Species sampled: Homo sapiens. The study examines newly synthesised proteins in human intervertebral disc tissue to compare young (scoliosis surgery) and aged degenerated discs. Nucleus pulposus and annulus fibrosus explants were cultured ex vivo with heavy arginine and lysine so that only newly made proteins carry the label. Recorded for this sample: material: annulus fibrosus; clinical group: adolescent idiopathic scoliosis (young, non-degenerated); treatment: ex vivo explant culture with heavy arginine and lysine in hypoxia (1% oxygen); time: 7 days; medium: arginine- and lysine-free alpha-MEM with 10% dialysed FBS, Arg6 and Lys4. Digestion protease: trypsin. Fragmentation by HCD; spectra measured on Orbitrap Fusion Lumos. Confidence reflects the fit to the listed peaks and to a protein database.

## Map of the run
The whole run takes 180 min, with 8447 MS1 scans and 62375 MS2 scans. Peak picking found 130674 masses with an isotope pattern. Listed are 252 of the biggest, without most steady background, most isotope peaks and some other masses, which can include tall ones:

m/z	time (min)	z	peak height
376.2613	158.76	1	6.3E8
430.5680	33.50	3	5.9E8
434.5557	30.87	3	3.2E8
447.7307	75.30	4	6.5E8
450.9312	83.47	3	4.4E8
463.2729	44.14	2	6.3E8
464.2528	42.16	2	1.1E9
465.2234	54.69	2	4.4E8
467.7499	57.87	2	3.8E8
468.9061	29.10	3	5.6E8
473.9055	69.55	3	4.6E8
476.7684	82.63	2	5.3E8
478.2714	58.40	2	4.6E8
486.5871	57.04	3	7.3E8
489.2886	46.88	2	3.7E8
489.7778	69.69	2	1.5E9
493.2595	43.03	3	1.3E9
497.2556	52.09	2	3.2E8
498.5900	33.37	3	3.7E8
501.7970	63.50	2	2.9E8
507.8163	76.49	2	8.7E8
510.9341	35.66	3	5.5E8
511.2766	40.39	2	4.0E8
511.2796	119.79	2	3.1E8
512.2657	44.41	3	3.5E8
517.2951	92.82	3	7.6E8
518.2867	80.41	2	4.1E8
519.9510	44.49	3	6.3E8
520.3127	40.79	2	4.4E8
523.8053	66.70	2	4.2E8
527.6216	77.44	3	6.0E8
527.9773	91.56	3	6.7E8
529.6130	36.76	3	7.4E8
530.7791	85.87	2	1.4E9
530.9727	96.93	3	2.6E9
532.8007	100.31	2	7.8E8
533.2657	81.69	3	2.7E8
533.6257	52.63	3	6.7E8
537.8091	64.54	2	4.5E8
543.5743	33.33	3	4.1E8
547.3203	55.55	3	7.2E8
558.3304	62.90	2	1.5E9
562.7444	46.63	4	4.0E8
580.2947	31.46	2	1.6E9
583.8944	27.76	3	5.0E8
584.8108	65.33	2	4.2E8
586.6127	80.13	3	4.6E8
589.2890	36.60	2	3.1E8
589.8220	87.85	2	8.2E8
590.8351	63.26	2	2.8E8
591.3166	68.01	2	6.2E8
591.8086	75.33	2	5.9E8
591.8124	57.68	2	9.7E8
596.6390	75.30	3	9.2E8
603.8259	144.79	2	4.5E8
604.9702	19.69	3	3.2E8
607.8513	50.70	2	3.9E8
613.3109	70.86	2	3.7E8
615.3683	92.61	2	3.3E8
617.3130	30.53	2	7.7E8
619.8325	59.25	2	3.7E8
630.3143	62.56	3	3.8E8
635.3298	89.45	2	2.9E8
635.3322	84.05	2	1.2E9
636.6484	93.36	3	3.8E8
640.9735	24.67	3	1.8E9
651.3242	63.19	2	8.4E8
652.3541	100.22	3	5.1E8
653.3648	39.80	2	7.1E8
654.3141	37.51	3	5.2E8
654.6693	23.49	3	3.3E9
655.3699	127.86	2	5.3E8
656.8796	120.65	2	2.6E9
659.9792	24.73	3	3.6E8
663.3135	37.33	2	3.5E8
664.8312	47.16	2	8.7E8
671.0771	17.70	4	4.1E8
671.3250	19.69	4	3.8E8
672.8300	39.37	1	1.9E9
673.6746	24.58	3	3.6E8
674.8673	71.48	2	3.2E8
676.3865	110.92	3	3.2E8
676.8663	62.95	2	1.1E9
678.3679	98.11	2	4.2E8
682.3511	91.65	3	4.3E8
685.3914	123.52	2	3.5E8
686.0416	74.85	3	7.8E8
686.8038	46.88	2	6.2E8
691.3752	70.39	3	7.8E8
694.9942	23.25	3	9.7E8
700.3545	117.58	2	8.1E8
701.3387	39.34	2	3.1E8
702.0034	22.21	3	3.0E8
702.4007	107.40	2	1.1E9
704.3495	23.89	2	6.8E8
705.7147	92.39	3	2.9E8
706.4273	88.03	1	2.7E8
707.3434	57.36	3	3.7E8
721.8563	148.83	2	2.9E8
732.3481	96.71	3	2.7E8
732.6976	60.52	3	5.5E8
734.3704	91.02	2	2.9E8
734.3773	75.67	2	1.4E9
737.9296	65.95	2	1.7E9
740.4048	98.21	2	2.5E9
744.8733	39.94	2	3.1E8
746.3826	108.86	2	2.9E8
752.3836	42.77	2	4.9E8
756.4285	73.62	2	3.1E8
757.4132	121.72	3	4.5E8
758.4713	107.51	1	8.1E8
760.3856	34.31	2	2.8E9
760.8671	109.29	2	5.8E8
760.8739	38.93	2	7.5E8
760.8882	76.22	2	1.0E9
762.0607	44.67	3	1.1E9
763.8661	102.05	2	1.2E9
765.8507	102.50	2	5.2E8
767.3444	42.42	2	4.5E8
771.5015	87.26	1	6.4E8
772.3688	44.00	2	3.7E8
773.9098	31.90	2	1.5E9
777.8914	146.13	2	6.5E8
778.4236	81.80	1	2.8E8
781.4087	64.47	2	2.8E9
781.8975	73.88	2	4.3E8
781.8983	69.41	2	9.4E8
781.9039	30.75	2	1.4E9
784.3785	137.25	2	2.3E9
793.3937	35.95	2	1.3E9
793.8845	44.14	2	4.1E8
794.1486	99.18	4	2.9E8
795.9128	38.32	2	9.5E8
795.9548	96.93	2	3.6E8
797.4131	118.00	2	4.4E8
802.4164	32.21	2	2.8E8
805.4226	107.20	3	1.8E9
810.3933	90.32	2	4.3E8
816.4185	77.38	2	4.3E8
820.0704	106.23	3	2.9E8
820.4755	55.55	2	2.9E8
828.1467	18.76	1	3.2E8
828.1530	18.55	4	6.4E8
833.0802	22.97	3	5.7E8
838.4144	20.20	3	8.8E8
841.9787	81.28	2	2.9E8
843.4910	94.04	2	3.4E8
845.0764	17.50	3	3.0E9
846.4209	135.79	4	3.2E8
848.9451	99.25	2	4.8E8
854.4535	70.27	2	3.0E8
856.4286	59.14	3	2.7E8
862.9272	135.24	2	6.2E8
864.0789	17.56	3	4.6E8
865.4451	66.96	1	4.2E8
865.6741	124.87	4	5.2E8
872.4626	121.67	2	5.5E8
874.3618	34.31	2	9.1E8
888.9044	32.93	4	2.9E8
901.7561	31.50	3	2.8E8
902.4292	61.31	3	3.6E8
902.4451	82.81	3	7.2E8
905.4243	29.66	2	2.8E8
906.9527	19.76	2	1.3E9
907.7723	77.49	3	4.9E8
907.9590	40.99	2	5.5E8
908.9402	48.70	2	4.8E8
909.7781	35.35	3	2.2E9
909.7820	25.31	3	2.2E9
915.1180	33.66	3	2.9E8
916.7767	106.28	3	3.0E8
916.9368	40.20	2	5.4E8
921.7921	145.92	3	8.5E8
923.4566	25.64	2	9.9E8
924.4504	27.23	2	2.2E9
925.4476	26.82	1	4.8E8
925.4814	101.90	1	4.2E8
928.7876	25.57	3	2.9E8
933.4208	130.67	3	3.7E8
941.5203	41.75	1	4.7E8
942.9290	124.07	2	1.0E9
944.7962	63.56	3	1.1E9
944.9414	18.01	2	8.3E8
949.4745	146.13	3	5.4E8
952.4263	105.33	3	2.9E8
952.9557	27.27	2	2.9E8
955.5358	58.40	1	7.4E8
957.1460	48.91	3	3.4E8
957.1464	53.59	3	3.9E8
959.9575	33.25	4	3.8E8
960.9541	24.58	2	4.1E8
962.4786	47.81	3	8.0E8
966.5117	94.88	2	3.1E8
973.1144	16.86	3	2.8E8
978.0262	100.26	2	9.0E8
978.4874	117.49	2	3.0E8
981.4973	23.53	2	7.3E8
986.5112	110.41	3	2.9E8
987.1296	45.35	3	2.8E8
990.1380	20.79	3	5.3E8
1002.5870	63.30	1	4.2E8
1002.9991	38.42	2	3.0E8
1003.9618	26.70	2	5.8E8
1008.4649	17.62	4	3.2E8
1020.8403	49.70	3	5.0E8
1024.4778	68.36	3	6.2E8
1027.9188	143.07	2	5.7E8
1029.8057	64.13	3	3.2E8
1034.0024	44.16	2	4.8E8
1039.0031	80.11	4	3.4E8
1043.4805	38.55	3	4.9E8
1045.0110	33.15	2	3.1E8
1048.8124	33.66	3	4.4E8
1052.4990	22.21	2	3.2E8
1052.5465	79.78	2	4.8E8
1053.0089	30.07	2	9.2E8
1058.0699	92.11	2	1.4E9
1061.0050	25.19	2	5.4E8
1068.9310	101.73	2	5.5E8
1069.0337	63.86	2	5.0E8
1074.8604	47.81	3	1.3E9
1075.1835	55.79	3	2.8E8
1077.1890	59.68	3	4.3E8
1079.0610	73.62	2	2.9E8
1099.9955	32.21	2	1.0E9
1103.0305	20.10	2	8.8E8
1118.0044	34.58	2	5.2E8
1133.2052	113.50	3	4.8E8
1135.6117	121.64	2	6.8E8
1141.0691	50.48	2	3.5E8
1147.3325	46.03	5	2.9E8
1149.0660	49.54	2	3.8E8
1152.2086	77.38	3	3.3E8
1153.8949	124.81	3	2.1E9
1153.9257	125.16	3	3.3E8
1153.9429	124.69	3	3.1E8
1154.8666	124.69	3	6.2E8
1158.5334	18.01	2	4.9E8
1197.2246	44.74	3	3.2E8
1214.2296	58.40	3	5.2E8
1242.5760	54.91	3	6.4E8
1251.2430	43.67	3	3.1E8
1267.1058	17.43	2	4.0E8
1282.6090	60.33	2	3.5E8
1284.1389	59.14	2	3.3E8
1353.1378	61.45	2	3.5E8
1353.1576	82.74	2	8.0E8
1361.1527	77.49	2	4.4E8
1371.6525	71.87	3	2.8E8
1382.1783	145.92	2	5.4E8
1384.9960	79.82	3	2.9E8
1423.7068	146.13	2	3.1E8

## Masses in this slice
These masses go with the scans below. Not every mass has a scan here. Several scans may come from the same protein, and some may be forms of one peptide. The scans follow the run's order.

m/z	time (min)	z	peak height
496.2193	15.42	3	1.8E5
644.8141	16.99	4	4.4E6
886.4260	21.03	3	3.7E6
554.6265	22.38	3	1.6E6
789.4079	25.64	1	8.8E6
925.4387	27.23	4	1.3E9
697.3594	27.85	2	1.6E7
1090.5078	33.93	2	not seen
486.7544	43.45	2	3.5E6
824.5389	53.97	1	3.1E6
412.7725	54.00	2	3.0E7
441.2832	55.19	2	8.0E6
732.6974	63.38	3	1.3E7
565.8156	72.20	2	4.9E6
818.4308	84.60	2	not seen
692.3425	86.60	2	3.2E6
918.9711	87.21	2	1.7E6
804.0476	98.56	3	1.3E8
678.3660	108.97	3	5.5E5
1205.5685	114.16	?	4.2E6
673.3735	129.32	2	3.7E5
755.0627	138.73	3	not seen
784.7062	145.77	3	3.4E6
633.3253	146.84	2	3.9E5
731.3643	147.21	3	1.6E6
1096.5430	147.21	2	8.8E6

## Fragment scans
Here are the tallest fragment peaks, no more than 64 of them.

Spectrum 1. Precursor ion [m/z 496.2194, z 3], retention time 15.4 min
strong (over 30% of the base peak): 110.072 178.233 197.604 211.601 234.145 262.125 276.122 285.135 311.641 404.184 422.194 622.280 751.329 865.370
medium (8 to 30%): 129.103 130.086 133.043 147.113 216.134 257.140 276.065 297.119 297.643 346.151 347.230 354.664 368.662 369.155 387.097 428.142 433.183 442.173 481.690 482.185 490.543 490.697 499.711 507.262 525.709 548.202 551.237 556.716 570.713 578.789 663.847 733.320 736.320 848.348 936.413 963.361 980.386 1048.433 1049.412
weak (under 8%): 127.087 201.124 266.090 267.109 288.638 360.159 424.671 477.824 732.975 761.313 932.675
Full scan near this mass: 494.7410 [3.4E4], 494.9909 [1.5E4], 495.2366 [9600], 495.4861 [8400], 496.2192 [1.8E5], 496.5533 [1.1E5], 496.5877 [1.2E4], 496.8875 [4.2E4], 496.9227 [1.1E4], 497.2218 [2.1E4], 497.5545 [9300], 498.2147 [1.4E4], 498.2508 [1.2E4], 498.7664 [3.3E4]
Candidates, best first:
#1 HFHEANEDC(+57.02)ISK (confident, 99%)
Ion assignments:
  147.113 y1
  234.145 y2
  347.230 y3
  507.262 y4
  751.329 y6
  936.413 y8
  285.135 b2
  422.194 b3
  211.601 b3^2
  551.237 b4
  276.122 b4^2
  622.280 b5
  311.641 b5^2
  736.320 b6
  368.662 b6^2
  433.183 b7^2
  980.386 b8
  490.697 b8^2
  570.713 b9^2
  129.103 y1-H2O
  130.086 y1-NH3
  216.134 y2-H2O
  733.320 y6-H2O
  1048.433 y9-NH3
  404.184 b3-H2O
  424.671 b7-NH3^2
  963.361 b8-NH3
  481.690 b8-H2O^2
  482.185 b8-NH3^2
  257.140 a2
  490.543 precursor-NH3^3
  201.124 int IS
  267.109 int HE
  276.065 int DC(+57.02)
  110.072 imm(H)
  133.043 imm(C(cam))

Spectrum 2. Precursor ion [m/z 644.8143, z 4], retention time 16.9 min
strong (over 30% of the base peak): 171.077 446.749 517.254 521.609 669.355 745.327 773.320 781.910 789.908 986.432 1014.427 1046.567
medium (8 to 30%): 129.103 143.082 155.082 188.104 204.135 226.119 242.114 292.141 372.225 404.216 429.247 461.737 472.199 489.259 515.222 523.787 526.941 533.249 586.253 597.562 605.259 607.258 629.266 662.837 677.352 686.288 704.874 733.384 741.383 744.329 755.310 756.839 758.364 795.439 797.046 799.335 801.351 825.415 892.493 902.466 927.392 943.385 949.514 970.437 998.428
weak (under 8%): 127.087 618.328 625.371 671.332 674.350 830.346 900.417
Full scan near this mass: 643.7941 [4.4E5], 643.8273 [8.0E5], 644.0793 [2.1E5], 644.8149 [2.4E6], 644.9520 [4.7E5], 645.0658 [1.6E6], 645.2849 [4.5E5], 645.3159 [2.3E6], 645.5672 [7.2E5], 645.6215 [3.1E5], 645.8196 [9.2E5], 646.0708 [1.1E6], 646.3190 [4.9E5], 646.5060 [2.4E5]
Candidates, best first:
#1 GDRGENGSP(+15.99)GAPGAPGHPGPP(+15.99)GPVGPAGK (leaning, 70%)
Ion assignments:
  204.135 y2
  372.225 y4
  429.247 y5
  625.371 y7
  795.439 y9
  892.493 y10
  446.749 y10^2
  949.514 y11
  1046.567 y12
  523.787 y12^2
  669.355 y15^2
  704.874 y16^2
  733.384 y17^2
  489.259 y17^3
  781.910 y18^2
  521.609 y18^3
  902.466 y21^2
  515.222 b5
  629.266 b6
  686.288 b7
  773.320 b8
  943.385 b10
  472.199 b10^2
  1014.427 b11
  129.103 y1-H2O
  755.310 b8-H2O
  756.839 b17-H2O^2
  745.327 a8
  986.432 a11
  127.087 int PG-CO
  143.082 int P(+15.99)G-CO
  155.082 int PG
  171.077 int P(+15.99)G
  226.119 int GAP
  242.114 int P(+15.99)GA
  292.141 int PGH
  517.254 int PGAPGH

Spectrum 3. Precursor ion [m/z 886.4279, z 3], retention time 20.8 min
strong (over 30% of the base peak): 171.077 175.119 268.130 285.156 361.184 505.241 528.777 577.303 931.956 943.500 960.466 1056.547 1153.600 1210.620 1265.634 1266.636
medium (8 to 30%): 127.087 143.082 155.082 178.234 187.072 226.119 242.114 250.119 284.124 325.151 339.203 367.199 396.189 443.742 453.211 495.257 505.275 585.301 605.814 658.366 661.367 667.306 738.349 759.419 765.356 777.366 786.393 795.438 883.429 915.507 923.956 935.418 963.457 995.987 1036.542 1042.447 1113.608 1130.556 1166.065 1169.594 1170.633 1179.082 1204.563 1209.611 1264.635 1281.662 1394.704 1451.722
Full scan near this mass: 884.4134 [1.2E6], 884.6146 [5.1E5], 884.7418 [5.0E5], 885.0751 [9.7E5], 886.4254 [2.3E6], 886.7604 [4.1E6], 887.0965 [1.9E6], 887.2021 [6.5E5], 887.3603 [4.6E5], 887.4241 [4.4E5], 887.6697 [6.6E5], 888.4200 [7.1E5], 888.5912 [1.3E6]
Candidates, best first: not identified

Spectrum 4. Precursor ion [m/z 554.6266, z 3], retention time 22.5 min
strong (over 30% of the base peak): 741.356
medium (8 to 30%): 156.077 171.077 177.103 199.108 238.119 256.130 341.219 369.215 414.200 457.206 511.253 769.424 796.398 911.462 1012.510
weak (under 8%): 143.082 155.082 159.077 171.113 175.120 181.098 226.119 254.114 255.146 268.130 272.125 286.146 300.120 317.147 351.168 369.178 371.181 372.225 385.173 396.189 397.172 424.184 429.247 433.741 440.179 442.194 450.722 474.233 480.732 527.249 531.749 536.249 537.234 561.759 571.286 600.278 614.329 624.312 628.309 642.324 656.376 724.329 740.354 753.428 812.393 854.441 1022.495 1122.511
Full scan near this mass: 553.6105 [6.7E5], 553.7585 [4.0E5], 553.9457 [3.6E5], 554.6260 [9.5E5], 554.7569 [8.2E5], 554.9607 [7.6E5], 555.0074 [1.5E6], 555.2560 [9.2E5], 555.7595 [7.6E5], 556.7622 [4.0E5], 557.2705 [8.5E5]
Candidates, best first: unknown

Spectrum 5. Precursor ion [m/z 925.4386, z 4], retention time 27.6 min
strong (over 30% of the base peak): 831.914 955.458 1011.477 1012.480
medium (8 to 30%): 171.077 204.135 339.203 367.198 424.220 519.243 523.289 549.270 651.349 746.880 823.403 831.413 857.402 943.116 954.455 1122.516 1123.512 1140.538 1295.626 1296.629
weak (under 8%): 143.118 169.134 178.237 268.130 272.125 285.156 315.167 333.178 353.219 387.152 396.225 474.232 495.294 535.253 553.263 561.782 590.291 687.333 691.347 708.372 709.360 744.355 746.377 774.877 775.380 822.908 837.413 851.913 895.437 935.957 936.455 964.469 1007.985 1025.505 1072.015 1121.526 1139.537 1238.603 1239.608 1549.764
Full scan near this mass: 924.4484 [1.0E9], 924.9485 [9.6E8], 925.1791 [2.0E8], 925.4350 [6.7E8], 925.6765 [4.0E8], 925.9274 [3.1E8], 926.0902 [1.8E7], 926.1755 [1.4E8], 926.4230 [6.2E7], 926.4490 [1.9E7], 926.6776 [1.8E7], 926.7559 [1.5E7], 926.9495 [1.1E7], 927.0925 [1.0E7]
Candidates, best first: unknown

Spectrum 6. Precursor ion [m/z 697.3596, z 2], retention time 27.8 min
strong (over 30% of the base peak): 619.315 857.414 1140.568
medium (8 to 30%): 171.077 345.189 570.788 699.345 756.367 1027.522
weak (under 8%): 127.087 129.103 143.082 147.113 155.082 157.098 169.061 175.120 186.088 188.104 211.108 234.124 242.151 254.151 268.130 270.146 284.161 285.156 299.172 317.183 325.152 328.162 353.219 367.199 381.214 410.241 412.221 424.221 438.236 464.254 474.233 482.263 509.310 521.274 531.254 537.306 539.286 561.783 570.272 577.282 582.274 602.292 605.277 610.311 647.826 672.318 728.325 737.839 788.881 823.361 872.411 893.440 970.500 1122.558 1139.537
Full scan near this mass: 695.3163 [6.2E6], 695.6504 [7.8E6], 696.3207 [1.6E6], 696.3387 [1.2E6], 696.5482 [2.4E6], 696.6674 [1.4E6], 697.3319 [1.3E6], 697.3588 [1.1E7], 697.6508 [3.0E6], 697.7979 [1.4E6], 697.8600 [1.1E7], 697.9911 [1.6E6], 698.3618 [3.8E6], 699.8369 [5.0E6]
Candidates, best first: no confident match

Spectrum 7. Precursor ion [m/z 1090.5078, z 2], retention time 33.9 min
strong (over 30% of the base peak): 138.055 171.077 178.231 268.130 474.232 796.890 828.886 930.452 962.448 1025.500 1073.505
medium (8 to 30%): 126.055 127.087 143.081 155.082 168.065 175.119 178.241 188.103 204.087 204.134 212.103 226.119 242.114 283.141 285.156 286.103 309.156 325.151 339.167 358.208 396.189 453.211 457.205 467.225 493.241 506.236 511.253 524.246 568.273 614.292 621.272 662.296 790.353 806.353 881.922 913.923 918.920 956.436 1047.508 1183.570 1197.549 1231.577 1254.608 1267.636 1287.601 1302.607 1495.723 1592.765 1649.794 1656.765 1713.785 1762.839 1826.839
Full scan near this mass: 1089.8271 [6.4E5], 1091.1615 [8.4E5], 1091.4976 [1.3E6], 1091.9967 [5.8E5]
Candidates, best first:
#1 GAAGPP(+15.99)GP(+15.99)P(+15.99)GAAGTP(+15.99)GLQGMP(+15.99)GER (tentative, 40%)
Ion assignments:
  175.119 y1
  474.232 y4
  662.296 y6
  790.353 y7
  1073.505 y10
  1231.577 y12
  1302.607 y13
  1656.765 y17
  828.886 y17^2
  1713.785 y18
  1826.839 y19
  913.923 y19^2
  962.448 y20^2
  467.225 b6
  524.246 b7
  457.205 y4-NH3
  506.236 b7-H2O
  226.119 int AGP
  242.114 int P(+15.99)GA
  268.130 int GPP(+15.99)
  325.151 int GPP(+15.99)G
  339.167 int AGPP(+15.99)

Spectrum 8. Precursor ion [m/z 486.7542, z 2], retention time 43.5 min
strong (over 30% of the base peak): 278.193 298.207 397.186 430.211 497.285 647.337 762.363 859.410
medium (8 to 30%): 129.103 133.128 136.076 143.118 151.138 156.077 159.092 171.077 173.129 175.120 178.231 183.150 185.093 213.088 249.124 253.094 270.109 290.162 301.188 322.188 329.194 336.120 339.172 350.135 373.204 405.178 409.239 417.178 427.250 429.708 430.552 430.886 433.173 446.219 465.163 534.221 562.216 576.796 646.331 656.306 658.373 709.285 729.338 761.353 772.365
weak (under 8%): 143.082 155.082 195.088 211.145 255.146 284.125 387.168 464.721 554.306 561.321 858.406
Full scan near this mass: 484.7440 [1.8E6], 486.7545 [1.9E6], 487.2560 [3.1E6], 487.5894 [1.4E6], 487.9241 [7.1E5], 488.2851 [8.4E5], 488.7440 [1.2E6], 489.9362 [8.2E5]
Candidates, best first:
#1 LPDGYEFK(+4.03) (confident, 99%)
Ion assignments:
  151.138 y1
  298.207 y2
  427.250 y3
  647.337 y5
  762.363 y6
  859.410 y7
  430.211 y7^2
  211.145 b2
  133.128 y1-H2O
  409.239 y3-H2O
  183.150 a2
  270.109 int PDG
  336.120 int DGY
  350.135 int GYE
  433.173 int PDGY
  465.163 int DGYE
  562.216 int PDGYE
  709.285 int PDGYEF
  136.076 imm(Y)

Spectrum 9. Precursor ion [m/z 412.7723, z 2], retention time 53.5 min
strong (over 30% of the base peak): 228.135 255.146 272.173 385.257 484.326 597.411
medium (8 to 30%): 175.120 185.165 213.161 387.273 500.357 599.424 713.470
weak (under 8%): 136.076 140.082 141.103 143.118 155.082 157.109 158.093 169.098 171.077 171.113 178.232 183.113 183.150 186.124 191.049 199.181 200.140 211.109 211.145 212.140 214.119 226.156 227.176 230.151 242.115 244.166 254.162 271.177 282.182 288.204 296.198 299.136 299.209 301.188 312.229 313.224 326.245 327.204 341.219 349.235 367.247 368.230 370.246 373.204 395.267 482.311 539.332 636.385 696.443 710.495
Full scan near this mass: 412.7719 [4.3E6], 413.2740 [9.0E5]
Candidates, best first:
#1 GGILVIPR (confident, 99%)
Ion assignments:
  175.120 y1
  272.173 y2
  385.257 y3
  484.326 y4
  597.411 y5
  299.209 y5^2
  710.495 y6
  228.135 b3
  341.219 b4
  157.109 y1-H2O
  158.093 y1-NH3
  254.162 y2-H2O
  255.146 y2-NH3
  367.247 y3-H2O
  368.230 y3-NH3
  200.140 a3
  313.224 a4
  143.118 int GI-CO
  171.113 int GI
  183.150 int IP-CO
  185.165 int LV-CO
  199.181 int IL-CO
  211.145 int IP
  213.161 int LV
  227.176 int IL
  326.245 int ILV

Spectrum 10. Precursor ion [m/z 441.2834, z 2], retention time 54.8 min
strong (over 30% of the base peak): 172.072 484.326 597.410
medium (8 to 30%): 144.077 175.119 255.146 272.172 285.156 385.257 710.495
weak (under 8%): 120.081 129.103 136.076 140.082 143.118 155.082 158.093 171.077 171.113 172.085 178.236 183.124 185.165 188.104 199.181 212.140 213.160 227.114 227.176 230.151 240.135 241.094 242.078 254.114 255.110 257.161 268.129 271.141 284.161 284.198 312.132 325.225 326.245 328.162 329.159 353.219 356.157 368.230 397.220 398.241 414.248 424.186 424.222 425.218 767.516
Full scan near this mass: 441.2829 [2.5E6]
Compared with scan 9, this peptide measures about 57.02 Da heavier. Recurring here: that scan's y1, y2, y3, y4, y5 and y6. Shifted by that mass: that scan's b3 to 285.156, b4 to 398.241.
Candidates, best first:
#1 (+57.02)-GGILVIPR (fairly confident, 90%)
Ion assignments:
  175.119 y1
  272.172 y2
  385.257 y3
  484.326 y4
  597.410 y5
  710.495 y6
  767.516 y7
  172.072 b2
  285.156 b3
  398.241 b4
  158.093 y1-NH3
  255.146 y2-NH3
  368.230 y3-NH3
  144.077 a2
  257.161 a3
  143.118 int GI-CO
  171.113 int GI
  185.165 int LV-CO
  199.181 int IL-CO
  213.160 int LV
  227.176 int IL
  284.198 int GIL
  326.245 int ILV

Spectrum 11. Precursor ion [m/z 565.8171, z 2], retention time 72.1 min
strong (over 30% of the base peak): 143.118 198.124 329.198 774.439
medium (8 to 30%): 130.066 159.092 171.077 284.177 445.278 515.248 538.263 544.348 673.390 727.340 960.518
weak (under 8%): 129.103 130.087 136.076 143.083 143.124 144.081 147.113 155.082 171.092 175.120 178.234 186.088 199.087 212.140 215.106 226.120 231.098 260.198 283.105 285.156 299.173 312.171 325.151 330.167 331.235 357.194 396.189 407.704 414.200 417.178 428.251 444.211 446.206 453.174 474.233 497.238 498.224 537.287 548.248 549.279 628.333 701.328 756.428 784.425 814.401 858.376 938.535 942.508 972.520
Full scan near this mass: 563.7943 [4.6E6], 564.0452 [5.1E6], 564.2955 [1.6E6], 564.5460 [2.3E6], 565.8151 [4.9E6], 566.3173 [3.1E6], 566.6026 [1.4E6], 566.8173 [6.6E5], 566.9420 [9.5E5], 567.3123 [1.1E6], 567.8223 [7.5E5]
Candidates, best first:
#1 (+57.02)-LWTEVNALK (fairly confident, 85%)
Ion assignments:
  147.113 y1
  260.198 y2
  331.235 y3
  445.278 y4
  544.348 y5
  673.390 y6
  774.439 y7
  960.518 y8
  357.194 b2
  129.103 y1-H2O
  130.087 y1-NH3
  428.251 y4-NH3
  756.428 y7-H2O
  942.508 y8-H2O
  143.118 a1
  329.198 a2
  186.088 int NA
  231.098 int TE
  285.156 int VNA
  299.173 int NAL
  330.167 int TEV
  414.200 int EVNA
  417.178 int WTE
  444.211 int TEVN
  159.092 imm(W)

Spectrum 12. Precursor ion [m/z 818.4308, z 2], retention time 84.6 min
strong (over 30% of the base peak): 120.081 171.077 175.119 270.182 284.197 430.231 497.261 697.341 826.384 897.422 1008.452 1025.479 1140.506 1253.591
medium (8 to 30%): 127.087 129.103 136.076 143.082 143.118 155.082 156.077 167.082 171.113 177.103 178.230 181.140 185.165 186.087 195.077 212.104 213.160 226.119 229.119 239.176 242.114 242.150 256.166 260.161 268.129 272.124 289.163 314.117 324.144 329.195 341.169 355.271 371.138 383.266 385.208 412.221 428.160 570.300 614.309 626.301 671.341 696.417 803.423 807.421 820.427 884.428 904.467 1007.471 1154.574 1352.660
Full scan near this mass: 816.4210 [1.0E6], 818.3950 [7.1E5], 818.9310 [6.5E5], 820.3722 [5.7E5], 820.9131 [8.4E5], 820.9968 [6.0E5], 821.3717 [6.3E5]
Candidates, best first:
#1 LGLVLDQAEAEGVC(+57.02)R(+6.02) (confident, 99%)
Ion assignments:
  181.140 y1
  341.169 y2
  497.261 y4
  626.301 y5
  697.341 y6
  826.384 y7
  897.422 y8
  1025.479 y9
  1140.506 y10
  1253.591 y11
  1352.660 y12
  171.113 b2
  284.197 b3
  383.266 b4
  324.144 y2-NH3
  1007.471 y9-H2O
  1008.452 y9-NH3
  143.118 a2
  355.271 a4
  185.165 int LV-CO
  213.160 int LV
  229.119 int LD
  270.182 int GLV
  272.124 int AEA

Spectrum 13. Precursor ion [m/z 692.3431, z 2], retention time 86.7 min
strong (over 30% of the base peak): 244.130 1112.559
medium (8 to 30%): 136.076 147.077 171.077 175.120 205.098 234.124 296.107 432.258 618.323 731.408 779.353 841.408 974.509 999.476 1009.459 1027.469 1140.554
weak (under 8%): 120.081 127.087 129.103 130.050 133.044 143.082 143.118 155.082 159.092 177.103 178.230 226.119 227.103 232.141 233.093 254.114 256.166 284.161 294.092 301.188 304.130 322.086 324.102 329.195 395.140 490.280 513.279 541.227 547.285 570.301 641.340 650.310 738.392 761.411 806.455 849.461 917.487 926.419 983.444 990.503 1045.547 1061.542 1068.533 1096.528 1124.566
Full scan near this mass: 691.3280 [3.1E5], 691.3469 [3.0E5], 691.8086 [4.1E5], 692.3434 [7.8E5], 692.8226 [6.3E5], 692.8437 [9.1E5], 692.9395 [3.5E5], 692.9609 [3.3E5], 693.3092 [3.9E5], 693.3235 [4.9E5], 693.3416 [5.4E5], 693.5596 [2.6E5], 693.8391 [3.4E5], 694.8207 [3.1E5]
Candidates, best first:
#1 (+57.02)-RYIC(+57.02)EFTIPQ (leaning, 70%)
Ion assignments:
  147.077 y1
  244.130 y2
  490.280 b3
  650.310 b4
  779.353 b5
  926.419 b6
  1027.469 b7
  1140.554 b8
  130.050 y1-NH3
  226.119 y2-H2O
  227.103 y2-NH3
  1009.459 b7-H2O
  999.476 a7
  1112.559 a8
  120.081 imm(F)
  133.044 imm(C(cam))
  136.076 imm(Y)

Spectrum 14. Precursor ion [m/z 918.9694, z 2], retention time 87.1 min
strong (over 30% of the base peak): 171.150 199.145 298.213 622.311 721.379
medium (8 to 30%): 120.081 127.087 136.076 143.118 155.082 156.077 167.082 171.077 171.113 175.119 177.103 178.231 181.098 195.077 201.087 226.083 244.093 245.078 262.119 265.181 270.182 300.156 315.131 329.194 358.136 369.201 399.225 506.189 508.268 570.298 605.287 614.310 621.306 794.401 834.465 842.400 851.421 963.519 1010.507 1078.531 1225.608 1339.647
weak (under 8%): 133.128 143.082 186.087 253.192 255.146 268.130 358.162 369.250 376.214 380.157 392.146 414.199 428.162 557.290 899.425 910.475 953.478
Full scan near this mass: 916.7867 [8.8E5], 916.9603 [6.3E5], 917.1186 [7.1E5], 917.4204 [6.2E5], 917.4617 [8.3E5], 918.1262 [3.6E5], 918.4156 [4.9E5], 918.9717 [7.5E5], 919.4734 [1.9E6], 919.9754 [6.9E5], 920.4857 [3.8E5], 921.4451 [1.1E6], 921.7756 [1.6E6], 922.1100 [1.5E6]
Candidates, best first:
#1 VVVAENFDEIVNNENK(+4.03) (confident, 99%)
Ion assignments:
  265.181 y2
  508.268 y4
  622.311 y5
  721.379 y6
  834.465 y7
  1078.531 y9
  1225.608 y10
  1339.647 y11
  199.145 b2
  298.213 b3
  369.250 b4
  133.128 y1-H2O
  376.214 y3-H2O
  605.287 y5-NH3
  171.150 a2
  143.118 int VA-CO
  171.113 int VA
  201.087 int AE
  226.083 int EN-H2O
  244.093 int EN
  245.078 int DE
  262.119 int NF
  270.182 int VVA
  300.156 int VAE
  315.131 int AEN
  358.136 int NNE
  358.162 int DEI
  392.146 int FDE
  399.225 int VVAE
  414.199 int VAEN
  506.189 int ENFD
  120.081 imm(F)

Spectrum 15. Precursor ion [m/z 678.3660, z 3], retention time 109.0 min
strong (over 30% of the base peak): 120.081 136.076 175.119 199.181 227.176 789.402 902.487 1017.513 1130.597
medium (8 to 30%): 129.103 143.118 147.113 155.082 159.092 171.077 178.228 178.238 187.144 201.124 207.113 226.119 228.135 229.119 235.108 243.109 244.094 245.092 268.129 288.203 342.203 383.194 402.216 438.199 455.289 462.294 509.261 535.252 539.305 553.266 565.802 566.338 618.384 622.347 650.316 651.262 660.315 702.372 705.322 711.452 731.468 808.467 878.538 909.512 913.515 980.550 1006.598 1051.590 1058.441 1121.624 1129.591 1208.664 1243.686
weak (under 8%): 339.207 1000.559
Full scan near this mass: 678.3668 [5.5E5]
Candidates, best first:
#1 LNEAAAGLNQAATELVQASR(+6.02) (fairly confident, 90%)
Ion assignments:
  339.207 y3
  566.338 y5
  808.467 y7
  909.512 y8
  980.550 y9
  1051.590 y10
  228.135 b2
  553.266 b6-NH3

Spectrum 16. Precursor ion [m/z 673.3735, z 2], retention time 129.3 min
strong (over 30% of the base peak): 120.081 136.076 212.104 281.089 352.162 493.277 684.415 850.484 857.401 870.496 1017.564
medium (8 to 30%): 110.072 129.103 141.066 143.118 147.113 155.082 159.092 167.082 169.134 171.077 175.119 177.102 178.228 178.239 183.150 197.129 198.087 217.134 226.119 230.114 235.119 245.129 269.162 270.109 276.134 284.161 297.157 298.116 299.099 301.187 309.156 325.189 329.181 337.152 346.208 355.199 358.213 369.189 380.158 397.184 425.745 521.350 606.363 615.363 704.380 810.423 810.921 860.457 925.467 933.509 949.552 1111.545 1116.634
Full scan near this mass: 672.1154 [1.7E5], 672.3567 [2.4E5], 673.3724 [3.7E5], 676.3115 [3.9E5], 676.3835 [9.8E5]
Candidates, best first:
#1 GTAVFWYNLLR(+6.02) (confident, 99%)
Ion assignments:
  521.350 y4
  684.415 y5
  870.496 y6
  1017.564 y7
  1116.634 y8
  230.114 b3
  329.181 b4
  141.066 b2-H2O
  212.104 b3-H2O
  301.187 a4
  120.081 imm(F)
  136.076 imm(Y)
  159.092 imm(W)

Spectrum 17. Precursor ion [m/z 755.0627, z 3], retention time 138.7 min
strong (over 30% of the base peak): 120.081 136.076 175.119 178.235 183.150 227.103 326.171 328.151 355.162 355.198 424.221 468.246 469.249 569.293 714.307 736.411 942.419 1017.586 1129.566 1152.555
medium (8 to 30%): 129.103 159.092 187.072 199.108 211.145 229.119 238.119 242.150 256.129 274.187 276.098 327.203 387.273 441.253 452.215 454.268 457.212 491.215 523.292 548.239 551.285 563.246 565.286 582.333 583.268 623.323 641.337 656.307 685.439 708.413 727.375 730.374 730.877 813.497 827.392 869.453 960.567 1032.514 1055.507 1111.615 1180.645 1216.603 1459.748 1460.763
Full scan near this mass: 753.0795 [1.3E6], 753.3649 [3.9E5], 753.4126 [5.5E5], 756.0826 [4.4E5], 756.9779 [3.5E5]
Candidates, best first: none found

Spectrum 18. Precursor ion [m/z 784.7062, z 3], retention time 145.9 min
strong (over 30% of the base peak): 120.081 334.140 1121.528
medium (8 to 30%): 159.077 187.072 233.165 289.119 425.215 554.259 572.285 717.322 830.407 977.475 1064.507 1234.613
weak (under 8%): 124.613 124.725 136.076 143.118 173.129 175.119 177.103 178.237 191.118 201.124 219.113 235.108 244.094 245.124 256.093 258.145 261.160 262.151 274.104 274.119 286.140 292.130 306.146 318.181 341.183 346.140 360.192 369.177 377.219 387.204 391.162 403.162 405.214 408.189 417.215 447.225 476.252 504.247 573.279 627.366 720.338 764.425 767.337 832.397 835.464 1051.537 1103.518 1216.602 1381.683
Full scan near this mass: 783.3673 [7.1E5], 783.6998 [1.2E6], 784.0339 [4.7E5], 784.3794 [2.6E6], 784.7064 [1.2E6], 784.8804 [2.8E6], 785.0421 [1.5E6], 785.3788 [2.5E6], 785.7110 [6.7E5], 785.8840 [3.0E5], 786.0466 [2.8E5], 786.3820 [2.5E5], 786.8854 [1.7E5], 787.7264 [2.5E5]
Candidates, best first:
#1 DASIVGFFDDSFSEAHSEFLK(+4.03) (fairly confident, 90%)
Ion assignments:
  627.366 y5
  764.425 y6
  835.464 y7
  1051.537 y9
  187.072 b2
  274.104 b3
  256.093 b3-H2O
  369.177 b4-H2O
  159.077 a2
  120.081 imm(F)

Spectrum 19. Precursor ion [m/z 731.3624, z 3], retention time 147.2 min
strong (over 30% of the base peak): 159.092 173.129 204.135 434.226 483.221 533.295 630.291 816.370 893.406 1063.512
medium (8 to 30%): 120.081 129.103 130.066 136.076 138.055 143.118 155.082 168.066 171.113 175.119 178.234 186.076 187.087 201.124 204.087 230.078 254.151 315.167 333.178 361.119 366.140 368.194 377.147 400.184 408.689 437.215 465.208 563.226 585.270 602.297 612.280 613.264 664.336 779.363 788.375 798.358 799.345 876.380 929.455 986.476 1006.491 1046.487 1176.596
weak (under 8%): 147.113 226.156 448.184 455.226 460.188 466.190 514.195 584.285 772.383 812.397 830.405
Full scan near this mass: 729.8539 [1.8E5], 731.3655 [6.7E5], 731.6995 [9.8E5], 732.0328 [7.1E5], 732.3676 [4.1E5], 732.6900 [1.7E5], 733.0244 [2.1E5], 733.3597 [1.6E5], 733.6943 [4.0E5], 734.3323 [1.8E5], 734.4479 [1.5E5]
Candidates, best first:
#1 SLPGVNDFWLGINDMVTEGK (confident, 99%)
Ion assignments:
  147.113 y1
  204.135 y2
  333.178 y3
  434.226 y4
  533.295 y5
  664.336 y6
  779.363 y7
  893.406 y8
  1006.491 y9
  1063.512 y10
  1176.596 y11
  201.124 b2
  830.405 b8
  129.103 y1-H2O
  315.167 y3-H2O
  876.380 y8-NH3
  1046.487 y10-NH3
  812.397 b8-H2O
  173.129 a2
  143.118 int LG-CO
  155.082 int PG
  171.113 int LG
  230.078 int ND
  254.151 int PGV
  361.119 int NDM
  368.194 int PGVN
  377.147 int NDF
  400.184 int GIND
  460.188 int NDMV
  483.221 int PGVND
  563.226 int NDFW
  630.291 int PGVNDF
  120.081 imm(F)
  159.092 imm(W)

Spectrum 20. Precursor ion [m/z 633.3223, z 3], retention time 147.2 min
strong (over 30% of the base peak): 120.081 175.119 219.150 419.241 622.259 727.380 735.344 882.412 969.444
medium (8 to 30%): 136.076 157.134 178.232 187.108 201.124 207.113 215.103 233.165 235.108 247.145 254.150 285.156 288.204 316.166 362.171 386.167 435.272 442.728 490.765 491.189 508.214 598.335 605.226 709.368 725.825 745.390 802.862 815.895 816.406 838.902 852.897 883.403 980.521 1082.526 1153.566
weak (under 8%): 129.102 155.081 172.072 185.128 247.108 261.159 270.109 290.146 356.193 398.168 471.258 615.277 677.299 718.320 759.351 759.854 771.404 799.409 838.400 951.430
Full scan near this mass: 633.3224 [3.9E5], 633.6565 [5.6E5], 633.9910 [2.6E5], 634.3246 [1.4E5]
Candidates, best first:
#1 FVDVNGIAISFLNW(+31.99)DR (fairly confident, 90%)
Ion assignments:
  175.119 y1
  290.146 y2
  508.214 y3
  622.259 y4
  735.344 y5
  882.412 y6
  969.444 y7
  1082.526 y8
  1153.566 y9
  247.145 b2
  362.171 b3
  745.390 b7
  491.189 y3-NH3
  718.320 y5-NH3
  951.430 y7-H2O
  615.277 b6-NH3
  727.380 b7-H2O
  219.150 a2
  157.134 int IA-CO
  172.072 int NG
  185.128 int IA
  187.108 int VD-CO
  201.124 int IS
  207.113 int SF-CO
  215.103 int VD
  233.165 int FL-CO
  235.108 int SF
  261.159 int FL
  285.156 int NGI
  356.193 int NGIA
  386.167 int DVNG
  120.081 imm(F)

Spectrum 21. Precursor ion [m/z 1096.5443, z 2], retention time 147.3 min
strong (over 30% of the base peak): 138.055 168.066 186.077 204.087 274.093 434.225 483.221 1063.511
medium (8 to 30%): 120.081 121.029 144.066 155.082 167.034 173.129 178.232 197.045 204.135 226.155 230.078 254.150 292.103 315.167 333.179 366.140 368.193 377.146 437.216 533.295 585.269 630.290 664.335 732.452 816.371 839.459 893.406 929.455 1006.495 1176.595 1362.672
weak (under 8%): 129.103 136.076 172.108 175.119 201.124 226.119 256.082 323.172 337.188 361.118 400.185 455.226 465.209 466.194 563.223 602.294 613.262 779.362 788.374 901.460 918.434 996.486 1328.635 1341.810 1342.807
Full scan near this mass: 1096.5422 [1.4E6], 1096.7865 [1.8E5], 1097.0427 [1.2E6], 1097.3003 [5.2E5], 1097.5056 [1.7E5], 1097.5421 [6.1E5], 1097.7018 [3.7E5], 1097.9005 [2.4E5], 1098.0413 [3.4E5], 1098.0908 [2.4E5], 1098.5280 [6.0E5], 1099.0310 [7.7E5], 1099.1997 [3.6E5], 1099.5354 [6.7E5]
The same neutral mass as scan 19, in a different charge state and at about the same time. Shared peaks include that scan's y4, y5, y6, y7, y8, y9, y10 and y11.
Candidates, best first:
#1 SLPGVNDFWLGINDMVTEGK (confident, 99%)
Ion assignments:
  204.135 y2
  333.179 y3
  434.225 y4
  533.295 y5
  664.335 y6
  779.362 y7
  893.406 y8
  1006.495 y9
  1063.511 y10
  1176.595 y11
  1362.672 y12
  996.486 y18^2
  201.124 b2
  129.103 y1-H2O
  315.167 y3-H2O
  337.188 b4-H2O
  173.129 a2
  254.150 int PGV
  361.118 int NDM
  368.193 int PGVN
  377.146 int NDF
  400.185 int GIND
  483.221 int PGVND
  563.223 int NDFW
  630.290 int PGVNDF
  120.081 imm(F)

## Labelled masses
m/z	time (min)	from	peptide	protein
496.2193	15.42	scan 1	HFHEANEDC(+57.02)ISK	CLEC3A
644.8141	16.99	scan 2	GDRGENGSP(+15.99)GAPGAPGHPGPP(+15.99)GPVGPAGK (uncertain)	COL3A1, if the peptide is right
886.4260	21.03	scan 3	no label	-
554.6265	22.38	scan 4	no label	-
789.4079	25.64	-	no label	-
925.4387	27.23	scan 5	no label	-
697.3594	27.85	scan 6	no label	-
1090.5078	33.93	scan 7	GAAGPP(+15.99)GP(+15.99)P(+15.99)GAAGTP(+15.99)GLQGMP(+15.99)GER (only a guess)	COL3A1, if the peptide is right
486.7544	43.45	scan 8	LPDGYEFK(+4.03)	LGALS1
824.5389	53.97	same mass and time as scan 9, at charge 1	GGILVIPR	CLEC3A
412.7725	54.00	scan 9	GGILVIPR	CLEC3A
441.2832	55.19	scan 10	(+57.02)-GGILVIPR	CLEC3A
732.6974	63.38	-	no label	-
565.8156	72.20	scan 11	(+57.02)-LWTEVNALK	CLEC3A
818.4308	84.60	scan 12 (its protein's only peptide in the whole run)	LGLVLDQAEAEGVC(+57.02)R(+6.02)	CAPS (rests on one peptide)
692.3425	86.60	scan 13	(+57.02)-RYIC(+57.02)EFTIPQ (uncertain)	CLEC3A, if the peptide is right
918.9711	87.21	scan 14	VVVAENFDEIVNNENK(+4.03)	PDIA3
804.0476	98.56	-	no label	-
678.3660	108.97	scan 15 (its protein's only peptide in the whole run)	LNEAAAGLNQAATELVQASR(+6.02)	TLN1 (rests on one peptide)
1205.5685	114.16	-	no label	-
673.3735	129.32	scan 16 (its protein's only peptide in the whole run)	GTAVFWYNLLR(+6.02)	P4HA2 (rests on one peptide)
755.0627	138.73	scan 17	no label	-
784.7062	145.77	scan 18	DASIVGFFDDSFSEAHSEFLK(+4.03)	PDIA3
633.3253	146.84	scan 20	FVDVNGIAISFLNW(+31.99)DR	CLEC3A
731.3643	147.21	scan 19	SLPGVNDFWLGINDMVTEGK	CLEC3A
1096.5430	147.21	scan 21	SLPGVNDFWLGINDMVTEGK	CLEC3A

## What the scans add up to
- Scans 1, 9, 10, 11, 19, 20 and 21: 5 peptides of C-type lectin domain family 3 member A (CLEC3A, O75596). These scans cover residues 51-59, 87-106 and 121-156 of its 197 residues. Scan 13 may belong here too.
- Scans 14 and 18: 2 peptides of Protein disulfide-isomerase A3 (PDIA3, P30101). These scans cover residues 153-173 and 380-395 of its 505 residues.